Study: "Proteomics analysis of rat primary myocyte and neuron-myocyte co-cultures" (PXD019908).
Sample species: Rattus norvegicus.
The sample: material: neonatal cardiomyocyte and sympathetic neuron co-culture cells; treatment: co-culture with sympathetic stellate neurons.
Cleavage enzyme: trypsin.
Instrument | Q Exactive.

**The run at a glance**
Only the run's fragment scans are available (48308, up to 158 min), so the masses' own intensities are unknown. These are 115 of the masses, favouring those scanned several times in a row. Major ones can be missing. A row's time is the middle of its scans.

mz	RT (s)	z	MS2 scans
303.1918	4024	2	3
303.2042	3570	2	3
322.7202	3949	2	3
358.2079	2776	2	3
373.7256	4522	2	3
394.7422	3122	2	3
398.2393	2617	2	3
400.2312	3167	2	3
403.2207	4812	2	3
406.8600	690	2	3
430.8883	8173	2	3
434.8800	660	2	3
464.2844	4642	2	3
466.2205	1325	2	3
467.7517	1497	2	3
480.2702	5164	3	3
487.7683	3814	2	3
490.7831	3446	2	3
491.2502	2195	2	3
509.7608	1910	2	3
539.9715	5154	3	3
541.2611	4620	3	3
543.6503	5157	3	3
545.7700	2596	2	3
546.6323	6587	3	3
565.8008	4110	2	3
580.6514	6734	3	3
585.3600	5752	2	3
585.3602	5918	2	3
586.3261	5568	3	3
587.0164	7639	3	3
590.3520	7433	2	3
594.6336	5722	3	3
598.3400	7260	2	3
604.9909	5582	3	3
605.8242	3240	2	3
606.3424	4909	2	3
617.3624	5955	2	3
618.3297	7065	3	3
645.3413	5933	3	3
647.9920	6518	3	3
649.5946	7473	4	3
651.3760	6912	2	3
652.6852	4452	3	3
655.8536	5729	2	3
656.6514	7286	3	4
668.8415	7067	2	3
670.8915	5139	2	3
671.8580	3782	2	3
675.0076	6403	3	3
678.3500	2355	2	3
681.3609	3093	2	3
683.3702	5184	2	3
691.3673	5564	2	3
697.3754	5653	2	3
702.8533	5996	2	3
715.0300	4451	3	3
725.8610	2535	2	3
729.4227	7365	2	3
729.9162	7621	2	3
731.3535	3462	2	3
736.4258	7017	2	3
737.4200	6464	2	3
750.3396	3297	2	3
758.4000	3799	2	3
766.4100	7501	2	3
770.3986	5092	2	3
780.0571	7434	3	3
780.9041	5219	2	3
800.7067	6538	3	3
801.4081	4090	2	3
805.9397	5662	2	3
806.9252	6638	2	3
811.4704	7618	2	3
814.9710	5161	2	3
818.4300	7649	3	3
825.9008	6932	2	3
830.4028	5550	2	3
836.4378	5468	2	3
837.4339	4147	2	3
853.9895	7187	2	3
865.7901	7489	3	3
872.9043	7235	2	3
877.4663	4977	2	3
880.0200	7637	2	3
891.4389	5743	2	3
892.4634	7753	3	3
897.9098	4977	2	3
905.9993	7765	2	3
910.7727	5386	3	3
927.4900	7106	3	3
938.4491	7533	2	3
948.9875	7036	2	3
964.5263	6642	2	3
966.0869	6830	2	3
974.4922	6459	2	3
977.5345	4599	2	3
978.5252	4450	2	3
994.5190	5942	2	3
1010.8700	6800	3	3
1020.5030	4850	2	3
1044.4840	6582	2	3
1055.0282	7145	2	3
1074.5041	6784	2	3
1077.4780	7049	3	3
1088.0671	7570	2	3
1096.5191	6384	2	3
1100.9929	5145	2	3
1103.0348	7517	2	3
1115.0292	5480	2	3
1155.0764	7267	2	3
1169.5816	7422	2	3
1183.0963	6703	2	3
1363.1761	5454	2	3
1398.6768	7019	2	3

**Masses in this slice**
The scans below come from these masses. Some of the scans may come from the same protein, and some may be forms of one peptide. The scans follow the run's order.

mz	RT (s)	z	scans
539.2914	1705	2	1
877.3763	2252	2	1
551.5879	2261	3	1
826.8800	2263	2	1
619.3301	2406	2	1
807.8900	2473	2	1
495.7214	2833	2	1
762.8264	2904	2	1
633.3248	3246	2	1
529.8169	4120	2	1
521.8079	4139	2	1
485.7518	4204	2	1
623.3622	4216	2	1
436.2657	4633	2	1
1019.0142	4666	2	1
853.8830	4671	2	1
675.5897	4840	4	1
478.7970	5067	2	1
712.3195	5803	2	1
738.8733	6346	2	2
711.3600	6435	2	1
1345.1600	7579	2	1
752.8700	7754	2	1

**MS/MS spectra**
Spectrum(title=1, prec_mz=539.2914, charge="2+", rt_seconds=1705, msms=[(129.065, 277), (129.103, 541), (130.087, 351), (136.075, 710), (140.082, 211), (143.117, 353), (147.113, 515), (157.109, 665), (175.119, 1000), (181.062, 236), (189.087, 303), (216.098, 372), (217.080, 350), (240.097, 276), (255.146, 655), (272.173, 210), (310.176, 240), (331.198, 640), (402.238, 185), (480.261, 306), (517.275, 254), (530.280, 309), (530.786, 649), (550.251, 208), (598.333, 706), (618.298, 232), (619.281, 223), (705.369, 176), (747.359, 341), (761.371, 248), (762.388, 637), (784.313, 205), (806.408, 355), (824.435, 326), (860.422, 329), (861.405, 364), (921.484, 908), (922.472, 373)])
Candidate: RPPEPGATPR
Confidence: 0.99
Alternative assignments: none
Protein: Fibulin-2 (Fbln2, G3V6X1)
Peak assignments:
175.12	y1
272.17	y2
598.33	y6
824.44	y8
921.48	y9
480.26	b4
705.37	b7
806.41	b8
157.11	y1-18
255.15	y2-17
530.28	prec-18^2+
530.79	prec-17^2+

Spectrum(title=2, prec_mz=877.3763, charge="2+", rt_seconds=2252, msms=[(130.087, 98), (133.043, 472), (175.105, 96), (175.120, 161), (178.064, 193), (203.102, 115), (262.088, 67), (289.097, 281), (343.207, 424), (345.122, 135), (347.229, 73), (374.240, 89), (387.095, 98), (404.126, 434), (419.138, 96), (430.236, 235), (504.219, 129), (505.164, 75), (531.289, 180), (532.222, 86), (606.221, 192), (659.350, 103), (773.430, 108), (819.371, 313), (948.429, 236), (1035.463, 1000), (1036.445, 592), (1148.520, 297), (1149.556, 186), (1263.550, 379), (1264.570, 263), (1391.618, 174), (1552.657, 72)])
Candidate: TTC(+57.02)QDISEC(+57.02)QTSPAR
Confidence: 0.99
Alternative assignments: none
Protein: Fibulin-2 (Fbln2, G3V6X1)
Peak assignments:
175.12	y1
343.21	y3
430.24	y4
531.29	y5
659.35	y6
819.37	y7
948.43	y8
1035.46	y9
1148.52	y10
1263.55	y11
1391.62	y12
203.10	b2
606.22	b5
345.12	b3-18
175.11	a2
289.10	int(C(+57.02)Q)
133.04	C(cam) immonium

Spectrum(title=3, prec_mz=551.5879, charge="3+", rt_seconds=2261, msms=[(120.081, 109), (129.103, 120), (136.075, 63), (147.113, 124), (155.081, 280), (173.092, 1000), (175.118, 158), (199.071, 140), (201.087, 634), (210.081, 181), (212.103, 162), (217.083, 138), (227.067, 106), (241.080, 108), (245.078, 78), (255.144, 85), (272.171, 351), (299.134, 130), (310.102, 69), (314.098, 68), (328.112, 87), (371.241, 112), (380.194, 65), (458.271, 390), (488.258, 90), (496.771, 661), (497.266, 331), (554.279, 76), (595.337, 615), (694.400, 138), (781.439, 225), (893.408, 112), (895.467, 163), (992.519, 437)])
Candidate: AEEDTDPNSVHSVPR
Confidence: 0.99
Alternative assignments: none
Protein: Fibulin-2 (Fbln2, G3V6X1)
Peak assignments:
175.12	y1
272.17	y2
371.24	y3
458.27	y4
595.34	y5
694.40	y6
781.44	y7
895.47	y8
992.52	y9
496.77	y9^2+
554.28	y10^2+
201.09	b2
255.14	y2-17
488.26	y9-17^2+
173.09	a2
199.07	int(DT-18)
212.10	int(PN)
217.08	int(DT)
227.07	int(ED-18)
245.08	int(ED)
299.13	int(PNS)

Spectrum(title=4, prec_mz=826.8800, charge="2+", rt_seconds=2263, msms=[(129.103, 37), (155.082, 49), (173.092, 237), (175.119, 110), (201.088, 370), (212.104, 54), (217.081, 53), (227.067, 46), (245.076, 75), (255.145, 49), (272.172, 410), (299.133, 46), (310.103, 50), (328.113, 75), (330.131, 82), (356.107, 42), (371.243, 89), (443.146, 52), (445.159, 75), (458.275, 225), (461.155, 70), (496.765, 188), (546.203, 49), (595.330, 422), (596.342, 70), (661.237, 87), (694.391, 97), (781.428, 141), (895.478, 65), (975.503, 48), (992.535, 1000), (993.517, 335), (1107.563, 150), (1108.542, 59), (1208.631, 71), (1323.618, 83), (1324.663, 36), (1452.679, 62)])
The same neutral mass as scan 3, in a different charge state and at about the same time. Recurring here: that scan's y3, y4, y5, y6, y7, y8, y9 and y9^2+.
Candidate: AEEDTDPNSVHSVPR
Confidence: 0.99
Alternative assignments: none
Protein: Fibulin-2 (Fbln2, G3V6X1)
Peak assignments:
175.12	y1
272.17	y2
371.24	y3
458.28	y4
595.33	y5
694.39	y6
781.43	y7
895.48	y8
992.54	y9
496.77	y9^2+
1107.56	y10
1323.62	y12
1452.68	y13
201.09	b2
330.13	b3
445.16	b4
546.20	b5
661.24	b6
255.15	y2-17
975.50	y9-17
173.09	a2
212.10	int(PN)
217.08	int(DT)
227.07	int(ED-18)
245.08	int(ED)
299.13	int(PNS)
461.16	int(EDTD)

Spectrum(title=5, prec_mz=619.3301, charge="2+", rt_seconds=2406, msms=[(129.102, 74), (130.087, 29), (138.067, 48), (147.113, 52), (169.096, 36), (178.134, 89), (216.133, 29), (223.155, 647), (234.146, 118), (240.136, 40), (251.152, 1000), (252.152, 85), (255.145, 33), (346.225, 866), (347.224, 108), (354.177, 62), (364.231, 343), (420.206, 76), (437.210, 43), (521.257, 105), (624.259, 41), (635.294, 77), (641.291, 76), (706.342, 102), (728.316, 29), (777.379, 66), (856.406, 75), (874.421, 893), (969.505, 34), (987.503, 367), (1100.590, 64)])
Candidate: HLIPAANTGESK
Confidence: 0.99
Alternative assignments: none
Protein: 14-3-3 protein epsilon (Ywhae, P62260)
Peak assignments:
147.11	y1
234.15	y2
420.21	y4
521.26	y5
635.29	y6
706.34	y7
777.38	y8
874.42	y9
987.50	y10
1100.59	y11
251.15	b2
364.23	b3
129.10	y1-18
130.09	y1-17
216.13	y2-18
856.41	y9-18
969.51	y10-18
346.23	b3-18
223.16	a2
169.10	int(PA)
240.14	int(PAA)
354.18	int(PAAN)

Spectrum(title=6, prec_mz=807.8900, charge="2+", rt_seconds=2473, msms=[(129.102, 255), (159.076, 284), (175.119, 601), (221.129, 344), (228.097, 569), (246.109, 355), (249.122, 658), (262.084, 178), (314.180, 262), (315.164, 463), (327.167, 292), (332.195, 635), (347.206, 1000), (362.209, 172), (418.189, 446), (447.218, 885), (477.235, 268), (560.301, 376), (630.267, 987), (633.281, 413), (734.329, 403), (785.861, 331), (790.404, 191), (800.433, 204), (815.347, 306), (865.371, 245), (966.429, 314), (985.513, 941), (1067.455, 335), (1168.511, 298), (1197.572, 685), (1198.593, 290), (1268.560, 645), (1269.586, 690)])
Candidate: TC(+57.02)RPDGGAPQLDTAR
Confidence: 0.90
Alternative assignments: none
Protein: Fibulin-2 (Fbln2, G3V6X1)
Peak assignments:
175.12	y1
347.21	y3
800.43	y7
985.51	y10
1197.57	y12
262.08	b2
418.19	b3
630.27	b5
815.35	b8
1268.56	b12
Probably co-isolated: SASVTTTTMTGGGGEEK, charge 2, m/z 807.37; its peaks: b2 159.08, b3 246.11, y7 633.28, y8 734.33, y9 865.37, y12 1168.51

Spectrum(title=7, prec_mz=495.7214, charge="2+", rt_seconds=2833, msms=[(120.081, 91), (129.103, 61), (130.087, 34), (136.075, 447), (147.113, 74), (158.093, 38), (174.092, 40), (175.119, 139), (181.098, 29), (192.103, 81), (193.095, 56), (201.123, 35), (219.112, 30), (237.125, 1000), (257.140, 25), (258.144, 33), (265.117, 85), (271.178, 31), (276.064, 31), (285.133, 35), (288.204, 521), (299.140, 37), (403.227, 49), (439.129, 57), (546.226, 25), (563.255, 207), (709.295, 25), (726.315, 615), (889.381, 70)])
Candidate: TYYC(+57.02)DLR
Confidence: 0.99
Alternative assignments: none
Protein: Mitochondrial carrier homolog 2 (Mtch2, A0A0G2K7P7)
Peak assignments:
175.12	y1
288.20	y2
403.23	y3
563.26	y4
726.32	y5
889.38	y6
265.12	b2
158.09	y1-17
271.18	y2-17
546.23	y4-17
709.30	y5-17
237.13	a2
276.06	int(C(+57.02)D)
136.08	Y immonium

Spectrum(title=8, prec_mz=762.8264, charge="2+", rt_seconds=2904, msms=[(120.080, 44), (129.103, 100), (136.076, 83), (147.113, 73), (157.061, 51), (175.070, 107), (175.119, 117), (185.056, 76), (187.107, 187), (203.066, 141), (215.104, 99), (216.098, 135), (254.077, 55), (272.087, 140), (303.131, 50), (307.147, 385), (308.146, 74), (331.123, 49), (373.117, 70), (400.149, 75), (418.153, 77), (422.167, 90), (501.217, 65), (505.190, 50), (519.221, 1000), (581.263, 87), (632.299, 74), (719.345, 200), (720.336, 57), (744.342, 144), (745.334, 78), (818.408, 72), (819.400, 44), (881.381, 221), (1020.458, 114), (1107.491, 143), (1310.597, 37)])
Candidate: DSSQSSDVSLPDC(+57.02)K
Confidence: 0.99
Alternative assignments: none
Protein: RCG60999, isoform CRA_a (rCG_60999, A6JJH0)
Peak assignments:
147.11	y1
307.15	y2
422.17	y3
519.22	y4
632.30	y5
719.35	y6
818.41	y7
1020.46	y9
1107.49	y10
203.07	b2
418.15	b4
505.19	b5
129.10	y1-18
501.22	y4-18
185.06	b2-18
272.09	b3-18
400.15	b4-18
175.07	a2
187.11	int(VS)
215.10	int(DV)
216.10	int(SQ)
303.13	int(SSQ)
373.12	int(PDC(+57.02))

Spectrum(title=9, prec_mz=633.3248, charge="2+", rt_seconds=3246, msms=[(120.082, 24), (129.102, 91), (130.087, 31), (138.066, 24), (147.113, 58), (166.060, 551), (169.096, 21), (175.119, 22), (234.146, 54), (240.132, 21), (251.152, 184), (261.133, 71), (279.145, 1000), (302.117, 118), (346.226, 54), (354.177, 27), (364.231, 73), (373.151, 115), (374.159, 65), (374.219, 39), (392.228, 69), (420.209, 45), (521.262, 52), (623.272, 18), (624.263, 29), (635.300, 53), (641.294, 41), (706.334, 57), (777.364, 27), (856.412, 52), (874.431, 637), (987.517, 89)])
Against scan 5, this peptide measures about 27.99 Da heavier. The peaks in common include that scan's y2, y4, y5, y6, y7, y8, y9 and y10. Shifted by that mass: that scan's b2 to 279.15, b3 to 392.23.
Candidate: (+27.99)-HLIPAANTGESK
Confidence: 0.90
Alternative assignments: none
Protein: 14-3-3 protein epsilon (Ywhae, P62260)
Peak assignments:
147.11	y1
234.15	y2
420.21	y4
521.26	y5
635.30	y6
706.33	y7
777.36	y8
874.43	y9
987.52	y10
166.06	b1
279.15	b2
392.23	b3
129.10	y1-18
130.09	y1-17
856.41	y9-18
261.13	b2-18
374.22	b3-18
138.07	a1
251.15	a2
364.23	a3
169.10	int(PA)
240.13	int(PAA)
354.18	int(PAAN)

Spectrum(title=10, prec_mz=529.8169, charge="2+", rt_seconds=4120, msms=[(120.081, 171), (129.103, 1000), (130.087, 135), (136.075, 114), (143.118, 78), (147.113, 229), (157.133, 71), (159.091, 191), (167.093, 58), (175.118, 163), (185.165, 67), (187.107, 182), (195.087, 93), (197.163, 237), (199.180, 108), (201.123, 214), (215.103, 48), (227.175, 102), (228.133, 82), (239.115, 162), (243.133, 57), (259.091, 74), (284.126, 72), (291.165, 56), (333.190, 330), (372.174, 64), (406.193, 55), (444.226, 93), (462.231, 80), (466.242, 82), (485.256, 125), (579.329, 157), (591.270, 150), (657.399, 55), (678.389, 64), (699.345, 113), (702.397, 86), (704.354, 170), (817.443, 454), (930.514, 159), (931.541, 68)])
Candidate: KILIEEWK
Confidence: 0.99
Alternative assignments: none
Protein: Glucosidase 2 subunit beta (Prkcsh, F7EM53)
Peak assignments:
147.11	y1
333.19	y2
462.23	y3
591.27	y4
704.35	y5
817.44	y6
930.51	y7
129.10	y1-18
130.09	y1-17
444.23	y3-18
372.17	int(IEE)
485.26	int(LIEE)
159.09	W immonium

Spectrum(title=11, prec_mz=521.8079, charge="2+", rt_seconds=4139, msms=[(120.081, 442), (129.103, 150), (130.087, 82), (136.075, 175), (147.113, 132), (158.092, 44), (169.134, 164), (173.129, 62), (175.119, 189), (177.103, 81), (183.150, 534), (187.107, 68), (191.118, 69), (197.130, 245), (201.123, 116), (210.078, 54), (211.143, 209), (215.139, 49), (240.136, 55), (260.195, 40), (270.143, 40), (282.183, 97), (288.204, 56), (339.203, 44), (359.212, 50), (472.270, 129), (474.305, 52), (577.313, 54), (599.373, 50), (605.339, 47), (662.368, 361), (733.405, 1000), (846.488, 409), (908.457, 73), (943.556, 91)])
Candidate: VPIAGMVVTR
Confidence: 0.99
Alternative assignments: none
Protein: Rho guanine nucleotide exchange factor 6 (Arhgef6, Q5XXR3)
Peak assignments:
175.12	y1
474.31	y4
605.34	y5
662.37	y6
733.41	y7
846.49	y8
943.56	y9
472.27	y9^2+
197.13	b2
158.09	y1-17
169.13	a2
173.13	int(VT-28)
183.15	int(PI-28)
201.12	int(VT)
211.14	int(PI)
282.18	int(PIA)
339.20	int(PIAG)

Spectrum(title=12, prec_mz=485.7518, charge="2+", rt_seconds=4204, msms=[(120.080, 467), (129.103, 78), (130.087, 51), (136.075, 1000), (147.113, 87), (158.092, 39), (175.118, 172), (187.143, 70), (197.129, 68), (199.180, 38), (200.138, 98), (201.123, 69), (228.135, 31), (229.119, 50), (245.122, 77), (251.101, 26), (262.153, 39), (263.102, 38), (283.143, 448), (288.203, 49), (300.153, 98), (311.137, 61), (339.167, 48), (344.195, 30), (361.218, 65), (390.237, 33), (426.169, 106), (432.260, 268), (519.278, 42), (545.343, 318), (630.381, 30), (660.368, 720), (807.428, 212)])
Candidate: YFDIAVSR
Confidence: 0.99
Alternative assignments: none
Protein: a variant or close relative of RCG60999, isoform CRA_a (rCG_60999, A6JJH0)
Peak assignments:
175.12	y1
262.15	y2
361.22	y3
432.26	y4
545.34	y5
660.37	y6
807.43	y7
311.14	b2
426.17	b3
158.09	y1-17
245.12	y2-17
344.20	y3-17
283.14	a2
201.12	int(DI-28)
229.12	int(DI)
263.10	int(FD)
300.15	int(DIA)
120.08	F immonium
136.08	Y immonium

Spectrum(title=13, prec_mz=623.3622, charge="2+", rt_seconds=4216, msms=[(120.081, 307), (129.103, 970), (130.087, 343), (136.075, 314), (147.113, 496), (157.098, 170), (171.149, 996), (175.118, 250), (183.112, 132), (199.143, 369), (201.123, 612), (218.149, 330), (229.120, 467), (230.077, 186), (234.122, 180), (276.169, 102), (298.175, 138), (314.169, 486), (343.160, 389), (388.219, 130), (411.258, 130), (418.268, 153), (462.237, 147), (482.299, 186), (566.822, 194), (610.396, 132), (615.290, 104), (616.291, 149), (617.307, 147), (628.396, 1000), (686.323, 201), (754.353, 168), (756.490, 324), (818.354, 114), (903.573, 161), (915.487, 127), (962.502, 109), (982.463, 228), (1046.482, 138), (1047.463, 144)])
Candidate: IDNFKPLSLAK
Confidence: 0.99
Alternative assignments: none
Protein: Transmembrane protein 43 (Tmem43, Q5XIP9)
Peak assignments:
147.11	y1
218.15	y2
418.27	y4
628.40	y6
756.49	y7
903.57	y8
566.82	y10^2+
229.12	b2
343.16	b3
915.49	b8
129.10	y1-18
130.09	y1-17
610.40	y6-18
201.12	a2
230.08	int(DN)
276.17	int(FK)
298.18	int(PLS)
411.26	int(PLSL)
482.30	int(PLSLA)
120.08	F immonium

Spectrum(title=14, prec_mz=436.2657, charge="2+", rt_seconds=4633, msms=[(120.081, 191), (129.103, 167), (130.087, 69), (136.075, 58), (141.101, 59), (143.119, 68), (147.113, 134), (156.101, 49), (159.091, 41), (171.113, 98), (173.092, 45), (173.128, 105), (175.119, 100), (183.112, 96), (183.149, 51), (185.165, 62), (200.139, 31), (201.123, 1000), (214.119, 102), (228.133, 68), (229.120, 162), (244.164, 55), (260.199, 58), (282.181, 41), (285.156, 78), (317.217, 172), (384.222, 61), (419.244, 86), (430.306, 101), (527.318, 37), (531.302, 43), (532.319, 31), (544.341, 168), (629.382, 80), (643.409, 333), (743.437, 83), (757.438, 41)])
Candidate: DLVNIGLK
Confidence: 0.99
Alternative assignments: none
Protein: Transmembrane protein 43 (Tmem43, Q5XIP9)
Peak assignments:
147.11	y1
260.20	y2
317.22	y3
430.31	y4
544.34	y5
643.41	y6
229.12	b2
129.10	y1-18
130.09	y1-17
527.32	y5-17
201.12	a2
143.12	int(IG-28)
171.11	int(IG)
200.14	int(NI-28)
214.12	int(VN)
228.13	int(NI)
285.16	int(NIG)
384.22	int(VNIG)

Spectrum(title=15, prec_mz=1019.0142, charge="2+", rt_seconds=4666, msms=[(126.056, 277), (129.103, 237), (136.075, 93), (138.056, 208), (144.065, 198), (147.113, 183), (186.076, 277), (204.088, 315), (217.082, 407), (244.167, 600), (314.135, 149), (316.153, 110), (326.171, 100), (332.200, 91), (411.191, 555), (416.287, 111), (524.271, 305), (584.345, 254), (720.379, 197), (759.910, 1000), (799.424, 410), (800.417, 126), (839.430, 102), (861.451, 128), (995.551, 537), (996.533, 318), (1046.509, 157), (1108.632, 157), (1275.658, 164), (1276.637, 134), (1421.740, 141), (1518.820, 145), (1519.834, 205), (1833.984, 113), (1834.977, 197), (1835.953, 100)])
Candidate: SEVPPTDIPVPEVTEPK plus O-linked sugar of composition HexNAc1 (+203.079 Da), site not determined
Confidence: 0.90
Alternative assignments: none
Protein: Glucosidase 2 subunit beta (Prkcsh, F7EM53)
Peak assignments:
147.11	y1
244.17	y2
799.42	y7
995.55	y9
1108.63	y10
1421.74	y13
1518.82	y14
759.91	y14^2+
217.08	b2
316.15	b3
839.43	b8
129.10	y1-18
138.06	HexNAc fragment oxonium
144.07	HexNAc fragment oxonium
186.08	HexNAc-H2O oxonium
204.09	HexNAc oxonium
1833.98	Y0
314.14	int(PTD)
326.17	int(EVP)
411.19	int(PPTD)
524.27	int(PPTDI)
1519.83	y14 isotope
1834.98	Y0 isotope

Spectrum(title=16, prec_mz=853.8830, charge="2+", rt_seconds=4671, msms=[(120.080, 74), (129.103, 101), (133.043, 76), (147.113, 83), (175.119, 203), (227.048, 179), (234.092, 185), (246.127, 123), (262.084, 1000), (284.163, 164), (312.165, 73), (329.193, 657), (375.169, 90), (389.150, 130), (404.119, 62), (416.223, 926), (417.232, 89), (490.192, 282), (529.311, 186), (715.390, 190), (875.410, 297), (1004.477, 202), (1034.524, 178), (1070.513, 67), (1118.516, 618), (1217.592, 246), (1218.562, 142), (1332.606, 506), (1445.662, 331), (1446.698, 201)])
Candidate: TC(+57.02)IDVNEC(+57.02)WISPGR
Confidence: 0.99
Alternative assignments: none
Protein: Fibulin-2 (Fbln2, G3V6X1)
Peak assignments:
175.12	y1
329.19	y3
416.22	y4
529.31	y5
715.39	y6
875.41	y7
1004.48	y8
1118.52	y9
1217.59	y10
1332.61	y11
1445.66	y12
262.08	b2
375.17	b3
490.19	b4
312.17	y3-17
234.09	a2
389.15	int(C(+57.02)ID)
133.04	C(cam) immonium

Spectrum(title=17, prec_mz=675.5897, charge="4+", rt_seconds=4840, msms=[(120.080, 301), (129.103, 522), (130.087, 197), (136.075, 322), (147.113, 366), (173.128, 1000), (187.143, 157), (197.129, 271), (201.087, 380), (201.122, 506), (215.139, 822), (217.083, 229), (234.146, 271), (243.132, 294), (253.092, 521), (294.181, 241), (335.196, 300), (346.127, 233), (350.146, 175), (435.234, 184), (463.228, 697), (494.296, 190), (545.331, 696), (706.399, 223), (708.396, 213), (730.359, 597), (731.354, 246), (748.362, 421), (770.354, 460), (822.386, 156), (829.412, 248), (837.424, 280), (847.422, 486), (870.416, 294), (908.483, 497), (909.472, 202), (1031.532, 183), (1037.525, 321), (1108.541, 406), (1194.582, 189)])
Candidate: DHPIPSTVISISEEYDDKQPLTSK
Confidence: 0.99
Alternative assignments: none
Protein: Sodium/calcium exchanger 1 (Slc8a1, Q01728)
Peak assignments:
147.11	y1
234.15	y2
335.20	y3
545.33	y5
1031.53	y9
1194.58	y10
770.35	y13^2+
870.42	y15^2+
253.09	b2
350.15	b3
463.23	b4
748.36	b7
847.42	b8
129.10	y1-18
130.09	y1-17
730.36	b7-18
829.41	b8-18
435.23	a4
173.13	int(TV-28)
187.14	int(LT-28)
197.13	int(LT-18)
201.12	int(TV)
215.14	int(LT)
217.08	int(SE)
136.08	Y immonium

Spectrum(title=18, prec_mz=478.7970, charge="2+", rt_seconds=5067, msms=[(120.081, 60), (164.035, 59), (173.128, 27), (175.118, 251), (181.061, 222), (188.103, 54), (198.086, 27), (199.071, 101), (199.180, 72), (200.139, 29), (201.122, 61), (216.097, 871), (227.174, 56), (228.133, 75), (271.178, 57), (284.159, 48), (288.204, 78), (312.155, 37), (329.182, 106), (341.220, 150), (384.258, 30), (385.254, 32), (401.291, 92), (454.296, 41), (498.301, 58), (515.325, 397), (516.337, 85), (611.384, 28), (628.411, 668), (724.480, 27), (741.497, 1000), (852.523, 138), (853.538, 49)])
Candidate: SQLLNLIR
Confidence: 0.99
Alternative assignments: none
Protein: Immediate early response 3-interacting protein 1 (Ier3ip1, P85007)
Peak assignments:
175.12	y1
288.20	y2
401.29	y3
515.33	y4
628.41	y5
741.50	y6
216.10	b2
329.18	b3
271.18	y2-17
384.26	y3-17
498.30	y4-17
611.38	y5-17
724.48	y6-17
852.52	y7-17
198.09	b2-18
199.07	b2-17
312.16	b3-17
188.10	a2
199.18	int(LL-28)
200.14	int(LN-28)
227.17	int(LL)
228.13	int(LN)
341.22	int(LLN)

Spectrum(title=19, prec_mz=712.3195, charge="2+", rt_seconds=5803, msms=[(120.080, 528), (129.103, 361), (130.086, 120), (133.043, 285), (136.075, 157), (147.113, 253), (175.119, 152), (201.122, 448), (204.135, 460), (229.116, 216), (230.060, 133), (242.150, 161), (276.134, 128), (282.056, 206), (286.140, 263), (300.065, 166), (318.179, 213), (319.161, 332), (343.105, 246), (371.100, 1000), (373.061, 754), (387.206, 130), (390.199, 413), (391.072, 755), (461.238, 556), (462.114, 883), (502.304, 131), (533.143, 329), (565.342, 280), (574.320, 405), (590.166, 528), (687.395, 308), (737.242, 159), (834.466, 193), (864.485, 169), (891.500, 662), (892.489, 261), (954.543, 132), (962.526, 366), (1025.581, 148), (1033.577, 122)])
Candidate: C(+39.99)SC(+57.02)AAGFLLAADGK
Confidence: 0.75
Alternative assignments: anything else 0.25
Protein: Fibulin-2 (Fbln2, G3V6X1), if the peptide is right
Peak assignments:
147.11	y1
204.14	y2
319.16	y3
390.20	y4
461.24	y5
574.32	y6
687.40	y7
834.47	y8
891.50	y9
962.53	y10
1033.58	y11
391.07	b3
462.11	b4
533.14	b5
590.17	b6
737.24	b7
129.10	y1-18
130.09	y1-17
373.06	b3-18
276.13	int(AGF)
318.18	int(GFL)
120.08	F immonium
133.04	C(cam) immonium

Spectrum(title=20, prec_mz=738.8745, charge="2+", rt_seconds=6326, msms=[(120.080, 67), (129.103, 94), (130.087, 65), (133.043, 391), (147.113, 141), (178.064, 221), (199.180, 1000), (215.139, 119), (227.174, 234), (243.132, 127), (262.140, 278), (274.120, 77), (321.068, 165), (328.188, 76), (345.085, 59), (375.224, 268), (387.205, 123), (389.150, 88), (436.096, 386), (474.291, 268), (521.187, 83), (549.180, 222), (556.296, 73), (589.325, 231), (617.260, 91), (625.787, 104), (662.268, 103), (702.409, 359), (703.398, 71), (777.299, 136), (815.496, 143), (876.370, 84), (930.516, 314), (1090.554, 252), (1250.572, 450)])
Candidate: LIC(+57.02)C(+57.02)DILDVLDK
Confidence: 0.99
Alternative assignments: none
Protein: 14-3-3 protein epsilon (Ywhae, P62260)
Peak assignments:
147.11	y1
262.14	y2
375.22	y3
474.29	y4
589.33	y5
702.41	y6
815.50	y7
930.52	y8
1090.55	y9
1250.57	y10
625.79	y10^2+
227.17	b2
387.21	b3
662.27	b5
129.10	y1-18
130.09	y1-17
199.18	a2
274.12	int(IC(+57.02))
321.07	int(C(+57.02)C(+57.02))
328.19	int(LDV)
389.15	int(C(+57.02)DI)
436.10	int(C(+57.02)C(+57.02)D)
549.18	int(IC(+57.02)C(+57.02)D)
133.04	C(cam) immonium

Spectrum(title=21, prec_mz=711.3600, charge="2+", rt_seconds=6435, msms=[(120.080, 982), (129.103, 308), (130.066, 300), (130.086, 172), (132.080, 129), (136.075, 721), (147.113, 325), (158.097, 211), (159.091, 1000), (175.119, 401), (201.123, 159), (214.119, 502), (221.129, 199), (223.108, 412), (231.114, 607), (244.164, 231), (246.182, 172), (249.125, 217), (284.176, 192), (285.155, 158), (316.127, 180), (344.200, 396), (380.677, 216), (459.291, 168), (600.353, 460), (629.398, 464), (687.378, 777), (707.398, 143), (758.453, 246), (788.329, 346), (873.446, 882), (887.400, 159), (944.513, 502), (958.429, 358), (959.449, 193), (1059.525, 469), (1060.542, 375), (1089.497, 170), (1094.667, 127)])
Candidate: unidentified

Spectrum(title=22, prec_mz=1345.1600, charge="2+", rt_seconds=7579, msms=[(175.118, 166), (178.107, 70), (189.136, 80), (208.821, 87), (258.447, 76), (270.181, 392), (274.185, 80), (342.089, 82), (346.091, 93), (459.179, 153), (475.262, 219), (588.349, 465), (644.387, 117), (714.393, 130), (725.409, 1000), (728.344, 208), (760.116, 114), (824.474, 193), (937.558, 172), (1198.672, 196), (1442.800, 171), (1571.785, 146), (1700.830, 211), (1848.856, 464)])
Candidate: VGIIDDDIFEEDENFLVHLSNVR isolated at M+1
Confidence: 0.99
Alternative assignments: none
Protein: Sodium/calcium exchanger 1 (Slc8a1, Q01728)
Peak assignments:
175.12	y1
274.19	y2
475.26	y4
588.35	y5
725.41	y6
824.47	y7
937.56	y8
1198.67	y10
1571.79	y13
1700.83	y14
270.18	b3
728.34	b7
346.09	int(DDD)

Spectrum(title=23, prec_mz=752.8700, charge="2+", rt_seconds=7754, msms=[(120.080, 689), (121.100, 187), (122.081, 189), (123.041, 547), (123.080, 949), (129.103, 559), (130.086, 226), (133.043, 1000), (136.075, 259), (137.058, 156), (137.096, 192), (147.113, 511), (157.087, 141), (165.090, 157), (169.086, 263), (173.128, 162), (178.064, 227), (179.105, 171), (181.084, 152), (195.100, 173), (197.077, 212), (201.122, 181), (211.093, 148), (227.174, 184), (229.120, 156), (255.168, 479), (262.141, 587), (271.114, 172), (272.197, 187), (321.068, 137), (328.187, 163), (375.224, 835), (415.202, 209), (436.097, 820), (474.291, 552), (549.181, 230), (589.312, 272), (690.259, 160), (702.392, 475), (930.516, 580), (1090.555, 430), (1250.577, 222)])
Relative to scan 20, the neutral mass is about 27.99 Da heavier. The peaks in common include that scan's y1, y2, y3, y4, y8, y9 and y10. Shifted by that mass: scan 20's b2 to 255.17, b3 to 415.20, b5 to 690.26.
Candidate: (+27.99)-LIC(+57.02)C(+57.02)DILDVLDK
Confidence: 0.90
Alternative assignments: none
Protein: 14-3-3 protein epsilon (Ywhae, P62260)
Peak assignments:
147.11	y1
262.14	y2
375.22	y3
474.29	y4
930.52	y8
1090.56	y9
1250.58	y10
255.17	b2
415.20	b3
690.26	b5
129.10	y1-18
130.09	y1-17
227.17	a2
201.12	int(DI-28)
229.12	int(DI)
321.07	int(C(+57.02)C(+57.02))
328.19	int(LDV)
436.10	int(C(+57.02)C(+57.02)D)
549.18	int(IC(+57.02)C(+57.02)D)
133.04	C(cam) immonium

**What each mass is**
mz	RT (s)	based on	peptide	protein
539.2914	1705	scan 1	RPPEPGATPR	Fbln2
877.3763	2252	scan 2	TTC(+57.02)QDISEC(+57.02)QTSPAR	Fbln2
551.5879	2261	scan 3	AEEDTDPNSVHSVPR	Fbln2
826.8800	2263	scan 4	AEEDTDPNSVHSVPR	Fbln2
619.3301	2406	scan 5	HLIPAANTGESK	Ywhae
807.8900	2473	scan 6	TC(+57.02)RPDGGAPQLDTAR	Fbln2
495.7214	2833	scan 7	TYYC(+57.02)DLR	Mtch2
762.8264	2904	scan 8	DSSQSSDVSLPDC(+57.02)K	RCG60999, isoform CRA_a (A6JJH0)
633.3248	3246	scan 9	(+27.99)-HLIPAANTGESK	Ywhae
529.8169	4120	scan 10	KILIEEWK	Prkcsh
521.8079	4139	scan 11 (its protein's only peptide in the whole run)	VPIAGMVVTR	Arhgef6 (rests on one peptide)
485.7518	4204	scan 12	YFDIAVSR	a variant or close relative of RCG60999, isoform CRA_a (A6JJH0)
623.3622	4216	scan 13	IDNFKPLSLAK	Tmem43
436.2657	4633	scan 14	DLVNIGLK	Tmem43
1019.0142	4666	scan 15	SEVPPTDIPVPEVTEPK plus O-linked sugar of composition HexNAc1 (+203.079 Da), site not determined	Prkcsh
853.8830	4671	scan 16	TC(+57.02)IDVNEC(+57.02)WISPGR	Fbln2
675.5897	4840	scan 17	DHPIPSTVISISEEYDDKQPLTSK	Slc8a1
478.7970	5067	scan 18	SQLLNLIR	Ier3ip1
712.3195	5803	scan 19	C(+39.99)SC(+57.02)AAGFLLAADGK (uncertain)	Fbln2, if the peptide is right
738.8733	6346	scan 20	LIC(+57.02)C(+57.02)DILDVLDK	Ywhae
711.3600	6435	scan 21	unknown	-
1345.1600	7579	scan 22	VGIIDDDIFEEDENFLVHLSNVR isolated at M+1	Slc8a1
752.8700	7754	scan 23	(+27.99)-LIC(+57.02)C(+57.02)DILDVLDK	Ywhae

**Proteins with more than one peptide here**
- Scans 1, 2, 3, 4, 6 and 16: 5 peptides of Fibulin-2 (Fbln2, G3V6X1). These scans cover residues 408-422, 557-566, 634-648, 936-949 and 1109-1123 of its 1222 residues. Scan 19 may belong here too.
- Scans 5, 9, 20 and 23: 2 peptides of 14-3-3 protein epsilon (Ywhae, P62260). These scans cover residues 95-118 of its 255 residues.
- Scans 8 and 12: 2 peptides of RCG60999, isoform CRA_a (rCG_60999, A6JJH0) or of its close relatives.
- Scans 10 and 15: 2 peptides of Glucosidase 2 subunit beta (Prkcsh, F7EM53). These scans cover residues 141-148 and 281-297 of its 525 residues.
- Scans 13 and 14: 2 peptides of Transmembrane protein 43 (Tmem43, Q5XIP9). These scans cover residues 200-210 and 342-349 of its 400 residues.
- Scans 17 and 22: 2 peptides of Sodium/calcium exchanger 1 (Slc8a1, Q01728). These scans cover residues 474-496 and 666-689 of its 971 residues.